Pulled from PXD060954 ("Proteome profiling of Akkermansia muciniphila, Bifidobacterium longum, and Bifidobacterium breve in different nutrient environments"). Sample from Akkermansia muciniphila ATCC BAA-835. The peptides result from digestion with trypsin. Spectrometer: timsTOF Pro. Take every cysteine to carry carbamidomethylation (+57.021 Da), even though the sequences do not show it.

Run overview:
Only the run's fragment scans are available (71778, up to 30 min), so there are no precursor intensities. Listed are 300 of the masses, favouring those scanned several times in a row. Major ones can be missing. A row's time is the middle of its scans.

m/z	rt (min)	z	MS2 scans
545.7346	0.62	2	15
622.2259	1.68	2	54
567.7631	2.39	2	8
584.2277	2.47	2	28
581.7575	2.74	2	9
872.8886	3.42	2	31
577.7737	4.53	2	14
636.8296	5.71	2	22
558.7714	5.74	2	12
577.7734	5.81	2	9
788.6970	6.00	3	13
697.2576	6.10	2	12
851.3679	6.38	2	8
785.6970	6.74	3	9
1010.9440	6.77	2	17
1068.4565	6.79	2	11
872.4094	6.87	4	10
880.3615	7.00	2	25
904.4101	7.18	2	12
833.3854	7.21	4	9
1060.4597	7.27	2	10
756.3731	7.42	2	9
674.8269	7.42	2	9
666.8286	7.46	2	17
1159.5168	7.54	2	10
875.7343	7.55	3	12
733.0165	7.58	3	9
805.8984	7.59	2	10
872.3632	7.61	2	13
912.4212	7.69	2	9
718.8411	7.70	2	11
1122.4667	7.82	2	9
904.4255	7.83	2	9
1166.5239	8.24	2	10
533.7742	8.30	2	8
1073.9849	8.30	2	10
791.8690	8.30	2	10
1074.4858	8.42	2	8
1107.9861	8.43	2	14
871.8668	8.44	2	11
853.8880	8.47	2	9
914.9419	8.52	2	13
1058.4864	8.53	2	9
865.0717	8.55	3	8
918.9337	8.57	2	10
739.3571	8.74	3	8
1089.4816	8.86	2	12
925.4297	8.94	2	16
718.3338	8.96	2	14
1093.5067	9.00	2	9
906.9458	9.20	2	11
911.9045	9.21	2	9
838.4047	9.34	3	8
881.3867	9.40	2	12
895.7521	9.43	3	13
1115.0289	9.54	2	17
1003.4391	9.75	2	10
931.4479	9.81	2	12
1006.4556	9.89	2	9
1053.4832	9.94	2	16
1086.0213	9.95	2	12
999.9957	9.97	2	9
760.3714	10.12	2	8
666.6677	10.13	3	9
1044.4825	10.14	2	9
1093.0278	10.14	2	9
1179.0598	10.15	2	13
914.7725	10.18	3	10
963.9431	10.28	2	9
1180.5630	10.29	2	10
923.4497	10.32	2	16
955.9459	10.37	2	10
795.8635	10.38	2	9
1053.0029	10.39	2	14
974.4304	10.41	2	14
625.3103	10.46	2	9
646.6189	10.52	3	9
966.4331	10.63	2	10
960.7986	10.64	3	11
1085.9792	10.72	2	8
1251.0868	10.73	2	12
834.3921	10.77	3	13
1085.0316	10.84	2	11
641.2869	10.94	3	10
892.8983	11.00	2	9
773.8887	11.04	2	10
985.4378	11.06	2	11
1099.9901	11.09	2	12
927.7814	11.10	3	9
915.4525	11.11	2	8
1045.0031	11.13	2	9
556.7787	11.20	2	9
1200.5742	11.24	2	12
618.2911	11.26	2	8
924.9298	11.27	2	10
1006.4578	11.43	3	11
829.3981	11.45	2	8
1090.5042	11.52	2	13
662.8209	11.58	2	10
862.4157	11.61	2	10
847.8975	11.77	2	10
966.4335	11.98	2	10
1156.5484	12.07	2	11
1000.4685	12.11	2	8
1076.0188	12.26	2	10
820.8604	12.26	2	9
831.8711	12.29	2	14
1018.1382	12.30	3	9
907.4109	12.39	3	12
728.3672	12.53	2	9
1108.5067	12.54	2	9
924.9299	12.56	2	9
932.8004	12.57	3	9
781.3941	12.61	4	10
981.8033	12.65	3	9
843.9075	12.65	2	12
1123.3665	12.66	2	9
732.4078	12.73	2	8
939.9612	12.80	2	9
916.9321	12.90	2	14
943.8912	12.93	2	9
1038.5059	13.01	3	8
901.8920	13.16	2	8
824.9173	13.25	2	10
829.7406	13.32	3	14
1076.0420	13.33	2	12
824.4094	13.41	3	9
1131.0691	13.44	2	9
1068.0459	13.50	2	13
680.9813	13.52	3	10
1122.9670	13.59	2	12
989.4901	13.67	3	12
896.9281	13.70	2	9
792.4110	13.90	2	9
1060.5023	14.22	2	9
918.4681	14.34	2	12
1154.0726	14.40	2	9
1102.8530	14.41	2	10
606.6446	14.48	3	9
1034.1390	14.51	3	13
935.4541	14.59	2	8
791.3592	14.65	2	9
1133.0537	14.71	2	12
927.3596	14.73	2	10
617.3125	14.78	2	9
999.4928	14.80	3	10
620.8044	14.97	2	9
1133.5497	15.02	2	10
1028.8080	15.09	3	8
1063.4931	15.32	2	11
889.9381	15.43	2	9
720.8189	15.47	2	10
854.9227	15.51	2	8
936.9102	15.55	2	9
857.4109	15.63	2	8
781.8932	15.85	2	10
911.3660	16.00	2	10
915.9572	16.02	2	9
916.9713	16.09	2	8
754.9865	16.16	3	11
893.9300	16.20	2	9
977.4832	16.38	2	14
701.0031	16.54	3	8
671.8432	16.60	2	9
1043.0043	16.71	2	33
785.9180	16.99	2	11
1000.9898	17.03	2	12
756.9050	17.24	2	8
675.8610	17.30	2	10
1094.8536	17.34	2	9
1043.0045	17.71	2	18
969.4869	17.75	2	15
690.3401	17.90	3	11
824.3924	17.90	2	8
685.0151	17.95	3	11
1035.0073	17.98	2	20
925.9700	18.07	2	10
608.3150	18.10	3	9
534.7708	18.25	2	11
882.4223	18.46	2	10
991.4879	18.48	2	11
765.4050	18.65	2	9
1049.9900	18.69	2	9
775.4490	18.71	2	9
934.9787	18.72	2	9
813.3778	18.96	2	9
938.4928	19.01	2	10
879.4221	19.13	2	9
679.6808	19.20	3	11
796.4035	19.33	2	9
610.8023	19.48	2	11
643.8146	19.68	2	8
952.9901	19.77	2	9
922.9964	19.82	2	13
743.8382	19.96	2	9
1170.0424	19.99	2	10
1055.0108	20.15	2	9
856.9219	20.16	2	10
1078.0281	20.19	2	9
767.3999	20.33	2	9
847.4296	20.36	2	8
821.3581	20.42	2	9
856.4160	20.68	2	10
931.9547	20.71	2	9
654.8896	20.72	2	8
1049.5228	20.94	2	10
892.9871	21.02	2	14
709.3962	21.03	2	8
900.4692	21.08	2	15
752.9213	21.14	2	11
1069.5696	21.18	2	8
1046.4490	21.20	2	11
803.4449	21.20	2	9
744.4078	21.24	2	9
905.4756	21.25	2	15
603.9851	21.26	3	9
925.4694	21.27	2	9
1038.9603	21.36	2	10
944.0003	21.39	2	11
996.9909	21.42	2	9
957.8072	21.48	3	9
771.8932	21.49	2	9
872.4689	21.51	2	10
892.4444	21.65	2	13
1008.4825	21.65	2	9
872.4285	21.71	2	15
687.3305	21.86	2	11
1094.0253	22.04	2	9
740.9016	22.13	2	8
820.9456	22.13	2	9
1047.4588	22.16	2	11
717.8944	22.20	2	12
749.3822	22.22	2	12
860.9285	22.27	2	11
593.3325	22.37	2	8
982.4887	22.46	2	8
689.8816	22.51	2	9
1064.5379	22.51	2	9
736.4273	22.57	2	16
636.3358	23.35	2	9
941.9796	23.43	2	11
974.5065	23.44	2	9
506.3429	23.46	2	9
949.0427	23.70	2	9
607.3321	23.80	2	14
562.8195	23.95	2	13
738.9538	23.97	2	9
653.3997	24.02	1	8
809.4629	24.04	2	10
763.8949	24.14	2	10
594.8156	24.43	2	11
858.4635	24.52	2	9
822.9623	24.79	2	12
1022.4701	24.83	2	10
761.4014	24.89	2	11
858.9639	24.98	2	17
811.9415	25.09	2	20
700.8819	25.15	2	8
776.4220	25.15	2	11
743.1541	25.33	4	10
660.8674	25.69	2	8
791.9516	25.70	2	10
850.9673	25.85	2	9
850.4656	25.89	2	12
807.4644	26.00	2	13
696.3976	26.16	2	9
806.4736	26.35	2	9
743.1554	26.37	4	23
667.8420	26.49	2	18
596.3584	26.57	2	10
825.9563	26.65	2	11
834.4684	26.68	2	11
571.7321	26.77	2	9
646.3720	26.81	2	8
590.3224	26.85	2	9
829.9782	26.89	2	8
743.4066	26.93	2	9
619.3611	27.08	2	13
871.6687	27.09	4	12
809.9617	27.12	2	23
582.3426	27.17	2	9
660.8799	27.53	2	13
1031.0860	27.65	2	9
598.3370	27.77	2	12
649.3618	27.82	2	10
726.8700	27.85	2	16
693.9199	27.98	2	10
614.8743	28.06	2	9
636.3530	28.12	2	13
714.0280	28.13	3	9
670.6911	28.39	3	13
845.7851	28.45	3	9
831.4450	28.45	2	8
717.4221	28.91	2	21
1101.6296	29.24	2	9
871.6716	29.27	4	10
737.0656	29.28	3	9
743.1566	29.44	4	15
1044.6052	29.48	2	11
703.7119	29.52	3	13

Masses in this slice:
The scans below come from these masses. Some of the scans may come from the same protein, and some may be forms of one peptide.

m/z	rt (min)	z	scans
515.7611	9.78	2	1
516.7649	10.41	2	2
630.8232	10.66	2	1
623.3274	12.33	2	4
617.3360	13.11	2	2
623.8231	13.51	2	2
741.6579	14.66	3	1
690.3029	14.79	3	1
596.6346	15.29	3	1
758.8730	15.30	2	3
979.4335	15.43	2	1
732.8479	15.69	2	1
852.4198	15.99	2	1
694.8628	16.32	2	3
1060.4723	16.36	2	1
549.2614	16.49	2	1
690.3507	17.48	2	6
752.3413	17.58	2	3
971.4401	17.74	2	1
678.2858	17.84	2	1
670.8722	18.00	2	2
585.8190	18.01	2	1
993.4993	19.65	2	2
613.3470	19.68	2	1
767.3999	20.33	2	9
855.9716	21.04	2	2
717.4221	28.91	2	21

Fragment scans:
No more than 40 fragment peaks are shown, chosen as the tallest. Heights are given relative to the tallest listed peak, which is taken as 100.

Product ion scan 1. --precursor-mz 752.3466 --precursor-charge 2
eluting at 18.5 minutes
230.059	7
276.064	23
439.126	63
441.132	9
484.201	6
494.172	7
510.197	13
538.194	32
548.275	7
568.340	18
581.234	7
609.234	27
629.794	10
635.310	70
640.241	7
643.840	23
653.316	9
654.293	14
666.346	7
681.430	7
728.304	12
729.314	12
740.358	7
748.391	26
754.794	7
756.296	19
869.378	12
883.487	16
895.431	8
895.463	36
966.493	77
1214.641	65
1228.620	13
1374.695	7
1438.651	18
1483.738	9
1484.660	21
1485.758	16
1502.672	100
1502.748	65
Peak assignments: y5 = 548.275; y6 +S = 635.310; y7 +L = 748.391; y8 +F = 895.463; y9 +A = 966.493; y11 +YV = 1228.620; b2 +CD = 276.064; b3 +Y = 439.126; b4 +V = 538.194; b5 +A = 609.234; b6 +F = 756.296; b7 +L = 869.378; a4 = 510.197; a5 = 581.234; a6 = 728.304
First choice: CDYVAFLSTNTGR
Estimated confidence: 0.99

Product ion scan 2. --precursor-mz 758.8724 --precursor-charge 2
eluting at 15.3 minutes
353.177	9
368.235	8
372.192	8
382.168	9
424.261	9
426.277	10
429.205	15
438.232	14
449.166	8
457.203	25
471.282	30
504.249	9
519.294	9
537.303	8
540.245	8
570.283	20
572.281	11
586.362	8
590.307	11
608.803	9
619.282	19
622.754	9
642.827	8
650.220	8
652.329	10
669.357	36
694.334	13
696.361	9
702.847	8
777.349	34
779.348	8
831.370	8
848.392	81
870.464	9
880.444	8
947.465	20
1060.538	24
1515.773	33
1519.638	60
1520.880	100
Peak assignments: y5 = 619.282; y7 +SA = 777.349; y8 +A = 848.392; y9 +V = 947.465; y10 +L = 1060.538; y13^2 +GGE = 652.329; b5 = 457.203; b6 +L = 570.283; b7 +V = 669.357; y8-NH3 = 831.370; b10-H2O = 880.444; a5 = 429.205
First choice: NVGGELVASAPEMSR
Estimated confidence: 0.90

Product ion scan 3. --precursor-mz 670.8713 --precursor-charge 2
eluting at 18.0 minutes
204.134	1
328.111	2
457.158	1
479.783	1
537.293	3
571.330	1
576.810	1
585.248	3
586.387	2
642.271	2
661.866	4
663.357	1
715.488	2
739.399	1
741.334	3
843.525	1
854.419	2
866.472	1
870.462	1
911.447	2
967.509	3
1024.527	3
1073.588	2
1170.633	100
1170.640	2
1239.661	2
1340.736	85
Peak assignments: y2 +GK = 204.134; y6 = 586.387; y8 +EK = 843.525; y9^2 +D = 479.783; y10 +D = 1073.588; y10^2 = 537.293; y11 +P = 1170.633; b9 = 911.447; b10 +L = 1024.527; y11-H2O^2 = 576.810; precursor-H2O^2 = 661.866; precursor = 1340.736; PDD internal = 328.111; PDDE internal = 457.158; PDDEK internal = 585.248; PDDEKG internal = 642.271
First choice: GLPDDEKGVLIGK
Estimated confidence: 0.99

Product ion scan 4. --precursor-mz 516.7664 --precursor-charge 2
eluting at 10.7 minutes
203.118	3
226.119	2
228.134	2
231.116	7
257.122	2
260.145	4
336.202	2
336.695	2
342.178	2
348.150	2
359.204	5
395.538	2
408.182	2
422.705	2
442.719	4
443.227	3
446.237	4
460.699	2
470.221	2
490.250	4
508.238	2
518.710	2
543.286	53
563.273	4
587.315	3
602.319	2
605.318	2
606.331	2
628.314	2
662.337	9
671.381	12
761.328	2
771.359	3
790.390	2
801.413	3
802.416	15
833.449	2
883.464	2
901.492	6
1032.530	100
Peak assignments: y3 +PSR = 359.204; y4 +S = 446.237; y5 +P = 543.286; y6 +K = 671.381; y6^2 = 336.202; y7 +M = 802.416; y8 +V = 901.492; b2 +MV = 231.116; b4 +MK = 490.250; b5 +P = 587.315; y3-NH3 = 342.178; a2 = 203.118; precursor = 1032.530; MK internal = 260.145
First choice: MVMKPSPSR
Estimated confidence: 0.99

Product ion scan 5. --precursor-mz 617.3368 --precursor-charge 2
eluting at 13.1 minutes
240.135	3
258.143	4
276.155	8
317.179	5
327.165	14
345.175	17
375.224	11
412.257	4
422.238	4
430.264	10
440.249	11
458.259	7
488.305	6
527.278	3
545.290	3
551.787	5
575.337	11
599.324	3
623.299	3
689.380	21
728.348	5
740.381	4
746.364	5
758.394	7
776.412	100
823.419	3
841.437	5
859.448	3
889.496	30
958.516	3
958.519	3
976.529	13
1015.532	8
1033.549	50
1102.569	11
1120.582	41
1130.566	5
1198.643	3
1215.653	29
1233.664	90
Peak assignments: y2 +EK = 276.155; y3 +V = 375.224; y4 +I = 488.305; y5 +S = 575.337; y6 +N = 689.380; y7 +S = 776.412; y8 +I = 889.496; y9 +S = 976.529; y10 +G = 1033.549; y11 +S = 1120.582; b3 +LSG = 258.143; b4 +S = 345.175; b5 +I = 458.259; b6 +S = 545.290; b8 +NS = 746.364; b9 +I = 859.448; b10 +V = 958.519; y7-H2O = 758.394; y10-H2O = 1015.532; y11-H2O = 1102.569; y11-H2O^2 = 551.787; b3-H2O = 240.135; b4-H2O = 327.165; b5-H2O = 440.249; b6-H2O = 527.278; b8-H2O = 728.348; b9-H2O = 841.437; a4 = 317.179; a5 = 430.264; precursor = 1233.664
First choice: LSGSISNSIVEK
Estimated confidence: 0.99

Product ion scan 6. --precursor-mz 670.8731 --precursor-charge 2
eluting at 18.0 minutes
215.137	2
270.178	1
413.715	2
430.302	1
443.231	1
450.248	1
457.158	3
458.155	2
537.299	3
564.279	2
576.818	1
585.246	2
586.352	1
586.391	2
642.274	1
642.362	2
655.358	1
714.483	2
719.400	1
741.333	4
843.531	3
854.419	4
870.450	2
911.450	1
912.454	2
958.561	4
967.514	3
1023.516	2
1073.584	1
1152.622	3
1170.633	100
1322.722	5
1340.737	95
Same precursor as scan 3 and at about the same time. Shared peaks include scan 3's b9, y6, y8, y10, y10^2 and y11.
Peak assignments: y4 = 430.302; y6 +GV = 586.391; y7 +K = 714.483; y8 +E = 843.531; y9 +D = 958.561; y10 +D = 1073.584; y10^2 = 537.299; y11 +P = 1170.633; y12^2 +L = 642.362; b9 = 911.450; y11-H2O = 1152.622; y11-H2O^2 = 576.818; precursor = 1340.737; PDDE internal = 457.158; PDDEKG internal = 642.274
First choice: GLPDDEKGVLIGK
Estimated confidence: 0.99

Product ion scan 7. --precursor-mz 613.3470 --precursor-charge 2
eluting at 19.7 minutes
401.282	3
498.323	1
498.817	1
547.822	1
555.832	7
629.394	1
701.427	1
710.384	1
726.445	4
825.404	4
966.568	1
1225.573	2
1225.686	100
Peak assignments: y3 +IIR = 401.282; y5 +LD = 629.394; y6 +P = 726.445; y8^2 +RL = 498.323; y9^2 +D = 555.832; b6 = 710.384; b7 +D = 825.404; precursor = 1225.686
First choice: DDRLPLDIIR
Estimated confidence: 0.99

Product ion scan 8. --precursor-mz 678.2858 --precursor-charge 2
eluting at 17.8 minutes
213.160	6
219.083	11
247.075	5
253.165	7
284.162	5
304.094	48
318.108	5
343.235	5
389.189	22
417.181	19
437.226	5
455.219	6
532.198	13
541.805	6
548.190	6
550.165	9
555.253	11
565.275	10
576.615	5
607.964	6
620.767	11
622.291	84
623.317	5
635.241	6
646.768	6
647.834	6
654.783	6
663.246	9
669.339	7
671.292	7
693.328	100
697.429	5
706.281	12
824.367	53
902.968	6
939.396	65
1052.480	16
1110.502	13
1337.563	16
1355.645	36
Peak assignments: y4 = 565.275; y5 +G = 622.291; y6 +A = 693.328; y7 +M = 824.367; y8 +D = 939.396; y9 +I = 1052.480; y10^2 +G = 555.253; y11^2 +M = 620.767; b2 +DM = 247.075; b3 +G = 304.094; b4 +I = 417.181; b5 +D = 532.198; b6 +M = 663.246; a2 = 219.083; DMA internal = 318.108
First choice: DMGIDMAGEFNR
Estimated confidence: 0.99

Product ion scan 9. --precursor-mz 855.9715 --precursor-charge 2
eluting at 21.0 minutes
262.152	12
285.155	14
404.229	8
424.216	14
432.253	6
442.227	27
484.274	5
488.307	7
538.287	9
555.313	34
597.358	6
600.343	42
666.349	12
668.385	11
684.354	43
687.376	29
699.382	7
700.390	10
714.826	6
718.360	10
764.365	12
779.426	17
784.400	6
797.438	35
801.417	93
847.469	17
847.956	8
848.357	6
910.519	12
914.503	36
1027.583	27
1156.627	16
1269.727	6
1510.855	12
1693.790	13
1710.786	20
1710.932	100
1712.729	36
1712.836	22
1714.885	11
Peak assignments: y2 +SR = 262.152; y4 +GL = 432.253; y6 +PA = 600.343; y7 +S = 687.376; y8 +N = 801.417; y9 +I = 914.503; y10 +L = 1027.583; y11 +E = 1156.627; y13^2 +QL = 699.382; y14 +L = 1510.855; b4 = 442.227; b5 +L = 555.313; b6 +E = 684.354; b7 +L = 797.438; b8 +I = 910.519; y8-NH3 = 784.400; b4-H2O = 424.216; b5-NH3 = 538.287; b6-H2O = 666.349; b7-H2O = 779.426; precursor = 1710.932; LQLE internal = 484.274
First choice: EALQLELINSPAGLSR
Estimated confidence: 0.99

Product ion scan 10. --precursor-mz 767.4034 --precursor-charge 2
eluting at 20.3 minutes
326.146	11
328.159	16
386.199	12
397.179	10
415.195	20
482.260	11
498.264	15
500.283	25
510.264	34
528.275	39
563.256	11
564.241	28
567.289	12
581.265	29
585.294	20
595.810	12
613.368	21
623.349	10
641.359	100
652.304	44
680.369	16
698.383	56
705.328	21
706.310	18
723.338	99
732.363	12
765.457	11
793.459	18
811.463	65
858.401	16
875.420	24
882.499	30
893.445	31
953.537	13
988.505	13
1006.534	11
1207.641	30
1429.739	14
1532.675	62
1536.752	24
Peak assignments: no assignments
First choice: unassigned

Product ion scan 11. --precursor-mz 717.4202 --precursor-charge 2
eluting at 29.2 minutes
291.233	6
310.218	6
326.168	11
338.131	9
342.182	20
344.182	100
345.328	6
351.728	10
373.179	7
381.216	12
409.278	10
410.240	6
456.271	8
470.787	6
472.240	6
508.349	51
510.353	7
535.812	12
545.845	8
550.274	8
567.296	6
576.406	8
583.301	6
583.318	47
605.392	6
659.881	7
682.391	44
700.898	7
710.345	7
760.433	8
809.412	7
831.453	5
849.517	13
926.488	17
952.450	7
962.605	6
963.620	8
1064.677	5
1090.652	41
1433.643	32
Peak assignments: no assignments
First choice: none found

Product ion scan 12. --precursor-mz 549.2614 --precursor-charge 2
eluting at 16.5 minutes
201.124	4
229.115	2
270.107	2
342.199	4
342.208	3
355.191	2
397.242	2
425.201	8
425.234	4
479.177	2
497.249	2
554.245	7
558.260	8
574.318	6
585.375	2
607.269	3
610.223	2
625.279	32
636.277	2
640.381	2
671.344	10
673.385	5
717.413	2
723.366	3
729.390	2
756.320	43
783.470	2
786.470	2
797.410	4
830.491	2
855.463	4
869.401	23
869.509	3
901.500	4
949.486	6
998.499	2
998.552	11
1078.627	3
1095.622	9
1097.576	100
Peak assignments: y3 +YDK = 425.201; y4 +E = 554.245; y5 +A = 625.279; y6 +M = 756.320; y7 +L = 869.401; b2 +DL = 229.115; b3 +L = 342.199; y5-H2O = 607.269; a2 = 201.124; AEYD internal = 479.177
First choice: DLLMAEYDK
Estimated confidence: 0.99

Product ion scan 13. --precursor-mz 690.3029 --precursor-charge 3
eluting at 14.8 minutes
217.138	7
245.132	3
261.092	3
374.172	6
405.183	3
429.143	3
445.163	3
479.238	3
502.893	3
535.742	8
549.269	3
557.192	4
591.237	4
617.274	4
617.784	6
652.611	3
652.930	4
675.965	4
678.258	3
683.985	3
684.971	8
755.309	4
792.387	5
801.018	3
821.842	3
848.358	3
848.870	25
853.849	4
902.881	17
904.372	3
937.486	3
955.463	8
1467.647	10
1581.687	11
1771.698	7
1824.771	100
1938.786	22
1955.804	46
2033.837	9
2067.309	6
Peak assignments: y4 = 549.269; y6 +KD = 792.387; y7 +Y = 955.463; y8^2 +D = 535.742; y9^2 +Y = 617.274; y11 +SF = 1467.647; y12 +N = 1581.687; y13^2 +N = 848.358; y14 +E = 1824.771; y15 +M = 1955.804; y15^3 = 652.611; b2 +LM = 245.132; b3 +E = 374.172; y14-NH3^2 = 904.372; y15-NH3 = 1938.786; a2 = 217.138; ME internal = 261.092
First choice: LMENNSFYDYKDECIK
Estimated confidence: 0.99

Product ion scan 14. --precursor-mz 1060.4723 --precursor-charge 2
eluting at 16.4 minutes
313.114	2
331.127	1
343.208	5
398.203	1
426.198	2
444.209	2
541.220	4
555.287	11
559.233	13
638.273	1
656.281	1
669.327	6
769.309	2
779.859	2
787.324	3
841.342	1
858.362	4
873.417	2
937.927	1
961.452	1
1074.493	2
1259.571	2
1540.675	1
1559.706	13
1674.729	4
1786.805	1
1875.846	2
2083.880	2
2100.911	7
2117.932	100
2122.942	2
Peak assignments: no assignments
First choice: no peptide assigned
Some peaks fit a peptide that may have been co-isolated: ENSLDPMAGQNSGFNPDPAR (2+), giving b3 = 331.127; y3 = 343.208; b4 = 444.209; y5 = 555.287; b5 = 559.233; y6 = 669.327; b7 = 787.324; b8 = 858.362; y8 = 873.417; y10 = 1074.493; y12 = 1259.571

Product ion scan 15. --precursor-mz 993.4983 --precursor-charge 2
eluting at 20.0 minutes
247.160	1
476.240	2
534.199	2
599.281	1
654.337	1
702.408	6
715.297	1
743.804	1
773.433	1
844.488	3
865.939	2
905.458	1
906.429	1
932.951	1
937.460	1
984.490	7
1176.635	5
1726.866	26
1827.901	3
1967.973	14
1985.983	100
Peak assignments: y4 = 476.240; y6 +LL = 702.408; y7 +A = 773.433; y8 +A = 844.488; y18 = 1726.866; y19 +T = 1827.901; b7 = 599.281; y19-H2O^2 = 905.458; precursor-H2O^2 = 984.490; precursor = 1985.983
First choice: TGTPGANDNASGVAALLETAR
Estimated confidence: 0.90

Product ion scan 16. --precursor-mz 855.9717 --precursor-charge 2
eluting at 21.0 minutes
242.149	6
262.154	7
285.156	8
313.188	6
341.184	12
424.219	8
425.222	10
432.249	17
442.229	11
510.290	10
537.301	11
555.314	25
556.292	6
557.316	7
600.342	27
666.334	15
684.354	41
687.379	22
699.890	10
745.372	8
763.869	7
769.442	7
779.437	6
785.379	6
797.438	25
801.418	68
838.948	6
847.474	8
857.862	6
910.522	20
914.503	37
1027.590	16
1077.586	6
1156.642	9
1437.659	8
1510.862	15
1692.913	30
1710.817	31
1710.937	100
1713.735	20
The same precursor as scan 9 and at about the same time. The peaks in common include that scan's y4, y6, y7, y8, y9, y10, y11 and y14.
Peak assignments: y2 +SR = 262.154; y4 +GL = 432.249; y6 +PA = 600.342; y7 +S = 687.379; y8 +N = 801.418; y9 +I = 914.503; y10 +L = 1027.590; y11 +E = 1156.642; y14 +LQL = 1510.862; b4 = 442.229; b5 +L = 555.314; b6 +E = 684.354; b7 +L = 797.438; b8 +I = 910.522; b4-H2O = 424.219; b5-H2O = 537.301; b7-H2O = 779.437; a7 = 769.442; precursor = 1710.937; LQ internal = 242.149; ALQ internal = 313.188
First choice: EALQLELINSPAGLSR
Estimated confidence: 0.99

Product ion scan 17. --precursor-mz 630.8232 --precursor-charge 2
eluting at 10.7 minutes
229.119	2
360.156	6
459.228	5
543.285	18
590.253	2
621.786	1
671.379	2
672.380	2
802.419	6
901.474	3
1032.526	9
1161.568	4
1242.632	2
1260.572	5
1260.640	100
Compared with scan 4, this peptide measures about 228.11 Da heavier. Shared peaks include that scan's y5, y6 and y7. Shifted by that mass: scan 4's b2 to 459.228 (b4 here).
Peak assignments: y5 = 543.285; y6 +K = 671.379; y7 +M = 802.419; y9 +MV = 1032.526; y10 +E = 1161.568; b2 +VE = 229.119; b3 +M = 360.156; b4 +V = 459.228; precursor = 1260.640
First choice: VEMVMKPSPSR
Estimated confidence: 0.99

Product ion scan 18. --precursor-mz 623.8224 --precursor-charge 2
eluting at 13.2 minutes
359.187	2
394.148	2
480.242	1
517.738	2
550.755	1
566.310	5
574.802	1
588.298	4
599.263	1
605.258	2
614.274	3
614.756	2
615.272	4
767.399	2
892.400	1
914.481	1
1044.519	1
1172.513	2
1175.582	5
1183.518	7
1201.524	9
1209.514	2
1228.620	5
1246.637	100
Peak assignments: y4 = 480.242; y10^2 = 566.310; b7 = 767.399; b8 +F = 914.481; precursor = 1246.637
First choice: DGERPLVFEGK
Estimated confidence: 0.90

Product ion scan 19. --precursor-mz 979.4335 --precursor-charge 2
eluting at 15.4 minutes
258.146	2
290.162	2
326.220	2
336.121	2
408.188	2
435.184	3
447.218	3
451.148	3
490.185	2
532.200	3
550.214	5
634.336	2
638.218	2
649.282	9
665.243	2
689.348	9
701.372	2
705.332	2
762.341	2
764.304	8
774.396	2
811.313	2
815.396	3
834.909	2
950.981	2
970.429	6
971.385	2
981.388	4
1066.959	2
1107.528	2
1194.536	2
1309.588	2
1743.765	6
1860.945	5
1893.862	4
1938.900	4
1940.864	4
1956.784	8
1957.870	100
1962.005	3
Peak assignments: y4 = 447.218; y6 +EL = 689.348; y10 = 1107.528; y12 +DS = 1309.588; y14^2 +DV = 762.341; y16 +GY = 1743.765; b4 = 435.184; b5 +D = 550.214; b6 +V = 649.282; b7 +D = 764.304; y2-NH3 = 258.146; b5-H2O = 532.200; precursor-H2O^2 = 970.429; precursor = 1957.870
First choice: VDGYDVDSSAM[Oxidation]IELDGQK
Estimated confidence: 0.90

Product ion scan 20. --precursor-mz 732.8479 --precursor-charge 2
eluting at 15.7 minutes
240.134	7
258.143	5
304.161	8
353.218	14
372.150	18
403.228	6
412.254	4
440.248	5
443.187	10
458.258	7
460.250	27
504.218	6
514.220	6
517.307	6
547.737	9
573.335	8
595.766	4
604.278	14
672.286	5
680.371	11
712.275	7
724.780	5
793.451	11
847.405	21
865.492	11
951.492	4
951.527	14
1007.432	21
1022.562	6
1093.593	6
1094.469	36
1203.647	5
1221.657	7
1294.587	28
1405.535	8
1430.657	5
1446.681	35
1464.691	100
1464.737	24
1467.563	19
Peak assignments: y2 +ER = 304.161; y3 +V = 403.228; y4 +G = 460.250; y5 +I = 573.335; y7 +NC = 847.405; y8 +C = 1007.432; y8^2 = 504.218; y9 +S = 1094.469; y9^2 = 547.737; y10^2 +L = 604.278; y11 +S = 1294.587; b3 +GLS = 258.143; b5 +LS = 458.258; y10-NH3^2 = 595.766; b3-H2O = 240.134; b4-H2O = 353.218; b5-H2O = 440.248; precursor = 1464.691
First choice: GLSLSCNCIGVER
Estimated confidence: 0.99

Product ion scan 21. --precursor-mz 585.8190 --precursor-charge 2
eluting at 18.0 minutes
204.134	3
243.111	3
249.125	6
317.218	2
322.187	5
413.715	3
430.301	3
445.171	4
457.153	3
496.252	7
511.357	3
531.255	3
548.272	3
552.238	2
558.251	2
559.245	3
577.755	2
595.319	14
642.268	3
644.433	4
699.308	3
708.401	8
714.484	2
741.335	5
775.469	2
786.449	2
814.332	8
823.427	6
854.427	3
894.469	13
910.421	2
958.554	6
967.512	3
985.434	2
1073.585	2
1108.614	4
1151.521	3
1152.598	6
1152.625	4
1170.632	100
Relative to scan 3, the neutral mass is about 170.10 Da lighter. Recurring here: that scan's y2 and y10. Moved by the same mass: scan 3's b9 to 741.335 (b7 here), b10 to 854.427 (b8 here).
Peak assignments: y2 +GK = 204.134; y3 +I = 317.218; y4 +L = 430.301; y7 +KGV = 714.484; y9 +DE = 958.554; y10 +D = 1073.585; b4 = 457.153; b6 +KG = 642.268; b7 +V = 741.335; b8 +L = 854.427; b9 +I = 967.512; precursor = 1170.632
First choice: PDDEKGVLIGK
Estimated confidence: 0.90

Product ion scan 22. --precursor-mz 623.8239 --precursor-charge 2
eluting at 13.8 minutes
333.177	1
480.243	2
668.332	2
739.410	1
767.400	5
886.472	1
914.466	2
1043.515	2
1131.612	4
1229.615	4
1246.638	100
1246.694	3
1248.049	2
The same precursor as scan 18. Recurring here: that scan's b7, b8 and y4.
Peak assignments: y3 +EGK = 333.177; y4 +F = 480.243; y10 = 1131.612; b6 = 668.332; b7 +V = 767.400; b8 +F = 914.466; b9 +E = 1043.515; a7 = 739.410; a8 = 886.472; precursor = 1246.638
First choice: DGERPLVFEGK
Estimated confidence: 0.90

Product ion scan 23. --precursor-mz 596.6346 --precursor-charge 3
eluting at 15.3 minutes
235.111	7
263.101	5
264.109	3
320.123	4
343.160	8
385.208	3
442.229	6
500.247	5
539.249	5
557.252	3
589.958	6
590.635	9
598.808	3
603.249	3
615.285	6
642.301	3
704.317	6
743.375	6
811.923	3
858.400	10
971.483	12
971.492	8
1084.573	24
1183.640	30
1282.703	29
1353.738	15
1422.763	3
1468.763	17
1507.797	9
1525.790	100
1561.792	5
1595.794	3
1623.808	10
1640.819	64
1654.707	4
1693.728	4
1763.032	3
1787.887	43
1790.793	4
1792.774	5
Peak assignments: no assignments
First choice: no reliable match
Some peaks fit a peptide that may have been co-isolated: FDGNAVVIIDKDNNPR (3+), giving b2 = 263.101; b3 = 320.123; y5 = 615.285; y6 = 743.375; y8 = 971.492; y9 = 1084.573; y10 = 1183.640; y11 = 1282.703

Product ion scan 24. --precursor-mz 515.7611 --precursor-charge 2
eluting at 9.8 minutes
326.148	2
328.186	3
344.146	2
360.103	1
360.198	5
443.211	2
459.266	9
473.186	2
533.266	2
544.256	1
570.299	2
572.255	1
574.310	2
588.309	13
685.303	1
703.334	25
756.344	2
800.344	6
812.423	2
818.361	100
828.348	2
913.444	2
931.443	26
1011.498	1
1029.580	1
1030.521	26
Peak assignments: y3 +NAR = 360.198; y4 +V = 459.266; y5 +E = 588.309; y6 +D = 703.334; y7 +D = 818.361; y8 +L = 931.443; b3 +VLD = 328.186; b4 +D = 443.211; b5 +E = 572.255; y5-H2O = 570.299; y7-H2O = 800.344; a5 = 544.256; LDD internal = 344.146; DDE internal = 360.103; LDDE internal = 473.186
First choice: VLDDEVNAR
Estimated confidence: 0.99

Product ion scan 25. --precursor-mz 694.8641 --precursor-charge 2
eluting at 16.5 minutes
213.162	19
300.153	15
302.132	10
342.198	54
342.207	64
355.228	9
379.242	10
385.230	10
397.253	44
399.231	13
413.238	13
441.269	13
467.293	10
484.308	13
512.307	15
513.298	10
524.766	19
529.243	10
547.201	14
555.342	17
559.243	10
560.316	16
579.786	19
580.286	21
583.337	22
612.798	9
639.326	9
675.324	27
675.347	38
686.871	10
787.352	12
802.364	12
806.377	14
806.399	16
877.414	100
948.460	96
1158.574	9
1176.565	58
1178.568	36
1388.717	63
Peak assignments: y3 +HLK = 397.253; y4 +Y = 560.316; y5 +D = 675.347; y6 +M = 806.377; y7 +A = 877.414; y8 +A = 948.460; y10 +EV = 1176.565; b2 +LV = 213.162; b3 +E = 342.207; b4 +V = 441.269; b5 +A = 512.307; b6 +A = 583.337; y3-H2O = 379.242; y10-H2O = 1158.574; y10-H2O^2 = 579.786; y10-NH3^2 = 580.286; b11-H2O^2 = 612.798; a5 = 484.308; precursor = 1388.717; EVA internal = 300.153
First choice: LVEVAAMDYHLK
Estimated confidence: 0.99

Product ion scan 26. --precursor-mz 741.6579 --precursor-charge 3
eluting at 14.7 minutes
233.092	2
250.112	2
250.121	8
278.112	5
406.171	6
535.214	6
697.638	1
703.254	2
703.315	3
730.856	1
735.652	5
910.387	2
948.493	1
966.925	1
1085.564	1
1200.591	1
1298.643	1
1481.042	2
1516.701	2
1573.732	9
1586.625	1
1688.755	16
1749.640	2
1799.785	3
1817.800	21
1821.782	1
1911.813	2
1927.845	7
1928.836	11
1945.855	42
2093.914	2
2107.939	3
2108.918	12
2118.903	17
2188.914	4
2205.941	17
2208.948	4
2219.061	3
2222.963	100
Peak assignments: y8 = 948.493; y9 +H = 1085.564; y10 +D = 1200.591; y13 +GCV = 1516.701; y14 +G = 1573.732; y15 +D = 1688.755; y16 +E = 1817.800; y17 +Q = 1945.855; y18 +Y = 2108.918; b2 +NY = 278.112; b3 +Q = 406.171; b4 +E = 535.214; b15 = 1749.640; y16-H2O = 1799.785; y17-H2O = 1927.845; y17-NH3 = 1928.836; a2 = 250.121; precursor-H2O^3 = 735.652; precursor = 2222.963
First choice: NYQEDGGCVDHEDMVIITK
Estimated confidence: 0.99

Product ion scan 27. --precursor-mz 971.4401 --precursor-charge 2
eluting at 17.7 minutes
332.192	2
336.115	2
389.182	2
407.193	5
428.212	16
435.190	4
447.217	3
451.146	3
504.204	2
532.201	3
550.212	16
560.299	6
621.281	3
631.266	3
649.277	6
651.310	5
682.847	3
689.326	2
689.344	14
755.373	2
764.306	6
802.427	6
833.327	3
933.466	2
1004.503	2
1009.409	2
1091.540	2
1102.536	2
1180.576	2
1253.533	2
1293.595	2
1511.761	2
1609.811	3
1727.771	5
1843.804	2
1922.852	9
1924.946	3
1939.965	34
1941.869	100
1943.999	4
Against scan 19, the neutral mass is about 15.99 Da lighter. Shared peaks include that scan's b4, b5, b6, b7, y4 and y6. Moved by the same mass: that scan's y10 to 1091.540, y12 to 1293.595, y16 to 1727.771.
Peak assignments: y3 +GQK = 332.192; y4 +D = 447.217; y5 +L = 560.299; y6 +E = 689.344; y7 +I = 802.427; y8 +M = 933.466; y9 +A = 1004.503; y10 +S = 1091.540; y12 +DS = 1293.595; y16 = 1727.771; b4 = 435.190; b5 +D = 550.212; b6 +V = 649.277; b7 +D = 764.306; b10 +SSA = 1009.409; b12 +MI = 1253.533; b5-H2O = 532.201; b6-H2O = 631.266; b8-H2O = 833.327; a4 = 407.193; a6 = 621.281; precursor = 1941.869; DGY internal = 336.115; DGYD internal = 451.146
First choice: VDGYDVDSSAMIELDGQK
Estimated confidence: 0.99

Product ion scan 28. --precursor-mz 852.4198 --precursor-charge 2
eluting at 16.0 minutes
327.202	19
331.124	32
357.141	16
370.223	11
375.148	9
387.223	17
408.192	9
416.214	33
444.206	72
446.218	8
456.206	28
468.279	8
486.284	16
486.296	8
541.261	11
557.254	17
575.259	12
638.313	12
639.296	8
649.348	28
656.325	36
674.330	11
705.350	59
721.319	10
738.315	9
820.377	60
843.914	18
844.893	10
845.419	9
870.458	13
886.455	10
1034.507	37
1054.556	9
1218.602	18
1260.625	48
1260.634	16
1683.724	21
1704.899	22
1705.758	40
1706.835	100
Peak assignments: y11 = 1260.634; b4 = 331.124; b5 +I = 444.206; b6 +P = 541.261; a5 = 416.214; precursor-NH3^2 = 843.914
First choice: GSGEIPDTDQTETLLK
Estimated confidence: 0.60

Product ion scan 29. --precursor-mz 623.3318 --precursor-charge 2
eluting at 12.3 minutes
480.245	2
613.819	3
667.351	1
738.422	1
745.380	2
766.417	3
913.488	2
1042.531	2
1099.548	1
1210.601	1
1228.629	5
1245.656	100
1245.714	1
Peak assignments: y4 = 480.245; b6 = 667.351; b7 +V = 766.417; b8 +F = 913.488; b9 +E = 1042.531; b10 +G = 1099.548; a7 = 738.422; precursor = 1245.656
First choice: NGERPLVFEGK
Estimated confidence: 0.90

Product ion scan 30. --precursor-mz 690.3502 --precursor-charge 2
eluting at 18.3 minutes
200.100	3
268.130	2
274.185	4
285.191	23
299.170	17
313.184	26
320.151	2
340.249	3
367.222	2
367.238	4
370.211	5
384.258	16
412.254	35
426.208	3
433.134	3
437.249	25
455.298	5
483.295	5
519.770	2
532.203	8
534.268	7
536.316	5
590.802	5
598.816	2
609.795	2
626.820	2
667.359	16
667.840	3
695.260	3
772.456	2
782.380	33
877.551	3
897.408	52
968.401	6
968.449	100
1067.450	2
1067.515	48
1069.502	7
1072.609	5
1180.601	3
Peak assignments: y2 +VR = 274.185; y3 +Y = 437.249; y4 +V = 536.316; y5 +M = 667.359; y6 +D = 782.380; y7 +D = 897.408; y8 +A = 968.449; y9 +V = 1067.515; y9^2 = 534.268; y10 +L = 1180.601; y10^2 = 590.802; b3 +GAA = 200.100; b4 +L = 313.184; b5 +V = 412.254; b6 +A = 483.295; a4 = 285.191; a5 = 384.258; a6 = 455.298; ADDM internal = 433.134
First choice: GAALVADDMVYVR
Estimated confidence: 0.99

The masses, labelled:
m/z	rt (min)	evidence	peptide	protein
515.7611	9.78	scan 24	VLDDEVNAR	2-alkenal reductase (B2UPX1)
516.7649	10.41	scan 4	MVMKPSPSR	2-alkenal reductase (B2UPX1)
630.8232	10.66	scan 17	VEMVMKPSPSR	2-alkenal reductase (B2UPX1)
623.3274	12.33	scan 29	NGERPLVFEGK	2-alkenal reductase (B2UPX1)
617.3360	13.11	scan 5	LSGSISNSIVEK	2-alkenal reductase (B2UPX1)
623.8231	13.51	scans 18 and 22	DGERPLVFEGK	2-alkenal reductase (B2UPX1) (or a close relative)
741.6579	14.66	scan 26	NYQEDGGCVDHEDMVIITK	2-alkenal reductase (B2UPX1)
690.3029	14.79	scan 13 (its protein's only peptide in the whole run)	LMENNSFYDYKDECIK	Uncharacterized protein (B2UQ35) (rests on one peptide)
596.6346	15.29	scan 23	no label	-
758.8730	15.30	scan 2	NVGGELVASAPEMSR	hprK
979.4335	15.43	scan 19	VDGYDVDSSAM[Oxidation]IELDGQK	2-alkenal reductase (B2UPX1)
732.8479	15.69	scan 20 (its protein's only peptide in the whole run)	GLSLSCNCIGVER	Methylamine utilisation protein MauE domain-containing protein (B2UP06) (rests on one peptide)
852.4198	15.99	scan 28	GSGEIPDTDQTETLLK (uncertain)	Peptidase M28 (B2UM82), if the peptide is right
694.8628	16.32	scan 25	LVEVAAMDYHLK	hprK
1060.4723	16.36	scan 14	no label	-
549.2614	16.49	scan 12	DLLMAEYDK	2-alkenal reductase (B2UPX1)
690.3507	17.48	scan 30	GAALVADDMVYVR	hprK
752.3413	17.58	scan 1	CDYVAFLSTNTGR	Peptidase M28 (B2UM82)
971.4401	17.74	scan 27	VDGYDVDSSAMIELDGQK	2-alkenal reductase (B2UPX1)
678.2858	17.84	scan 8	DMGIDMAGEFNR	hprK
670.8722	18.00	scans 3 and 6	GLPDDEKGVLIGK	2-alkenal reductase (B2UPX1)
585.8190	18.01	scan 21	PDDEKGVLIGK	2-alkenal reductase (B2UPX1)
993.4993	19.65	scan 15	TGTPGANDNASGVAALLETAR	Peptidase M28 (B2UM82)
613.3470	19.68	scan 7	DDRLPLDIIR	2-alkenal reductase (B2UPX1)
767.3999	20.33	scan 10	no label	-
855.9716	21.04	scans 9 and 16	EALQLELINSPAGLSR	hprK
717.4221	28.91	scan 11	no label	-

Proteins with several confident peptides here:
- Scans 1 and 15: 2 peptides of Peptidase M28 (Amuc_0187, B2UM82). These scans cover residues 150-170 and 252-264 of its 356 residues. Scan 28 may belong here too.
- Scans 2, 8, 9, 16, 25 and 30: 5 peptides of HPr kinase/phosphorylase (hprK, B2UMM0). These scans cover residues 24-39, 183-210 and 286-309 of its 320 residues.
- Scans 3, 4, 5, 6, 7, 12, 17, 18, 19, 21, 22, 24, 26, 27 and 29: 12 peptides of 2-alkenal reductase (Amuc_0669, B2UPX1). These scans cover residues 273-285, 305-322, 335-344, 351-370, 406-445 and 476-486 of its 524 residues. 1 of the peptides could also come from a close relative.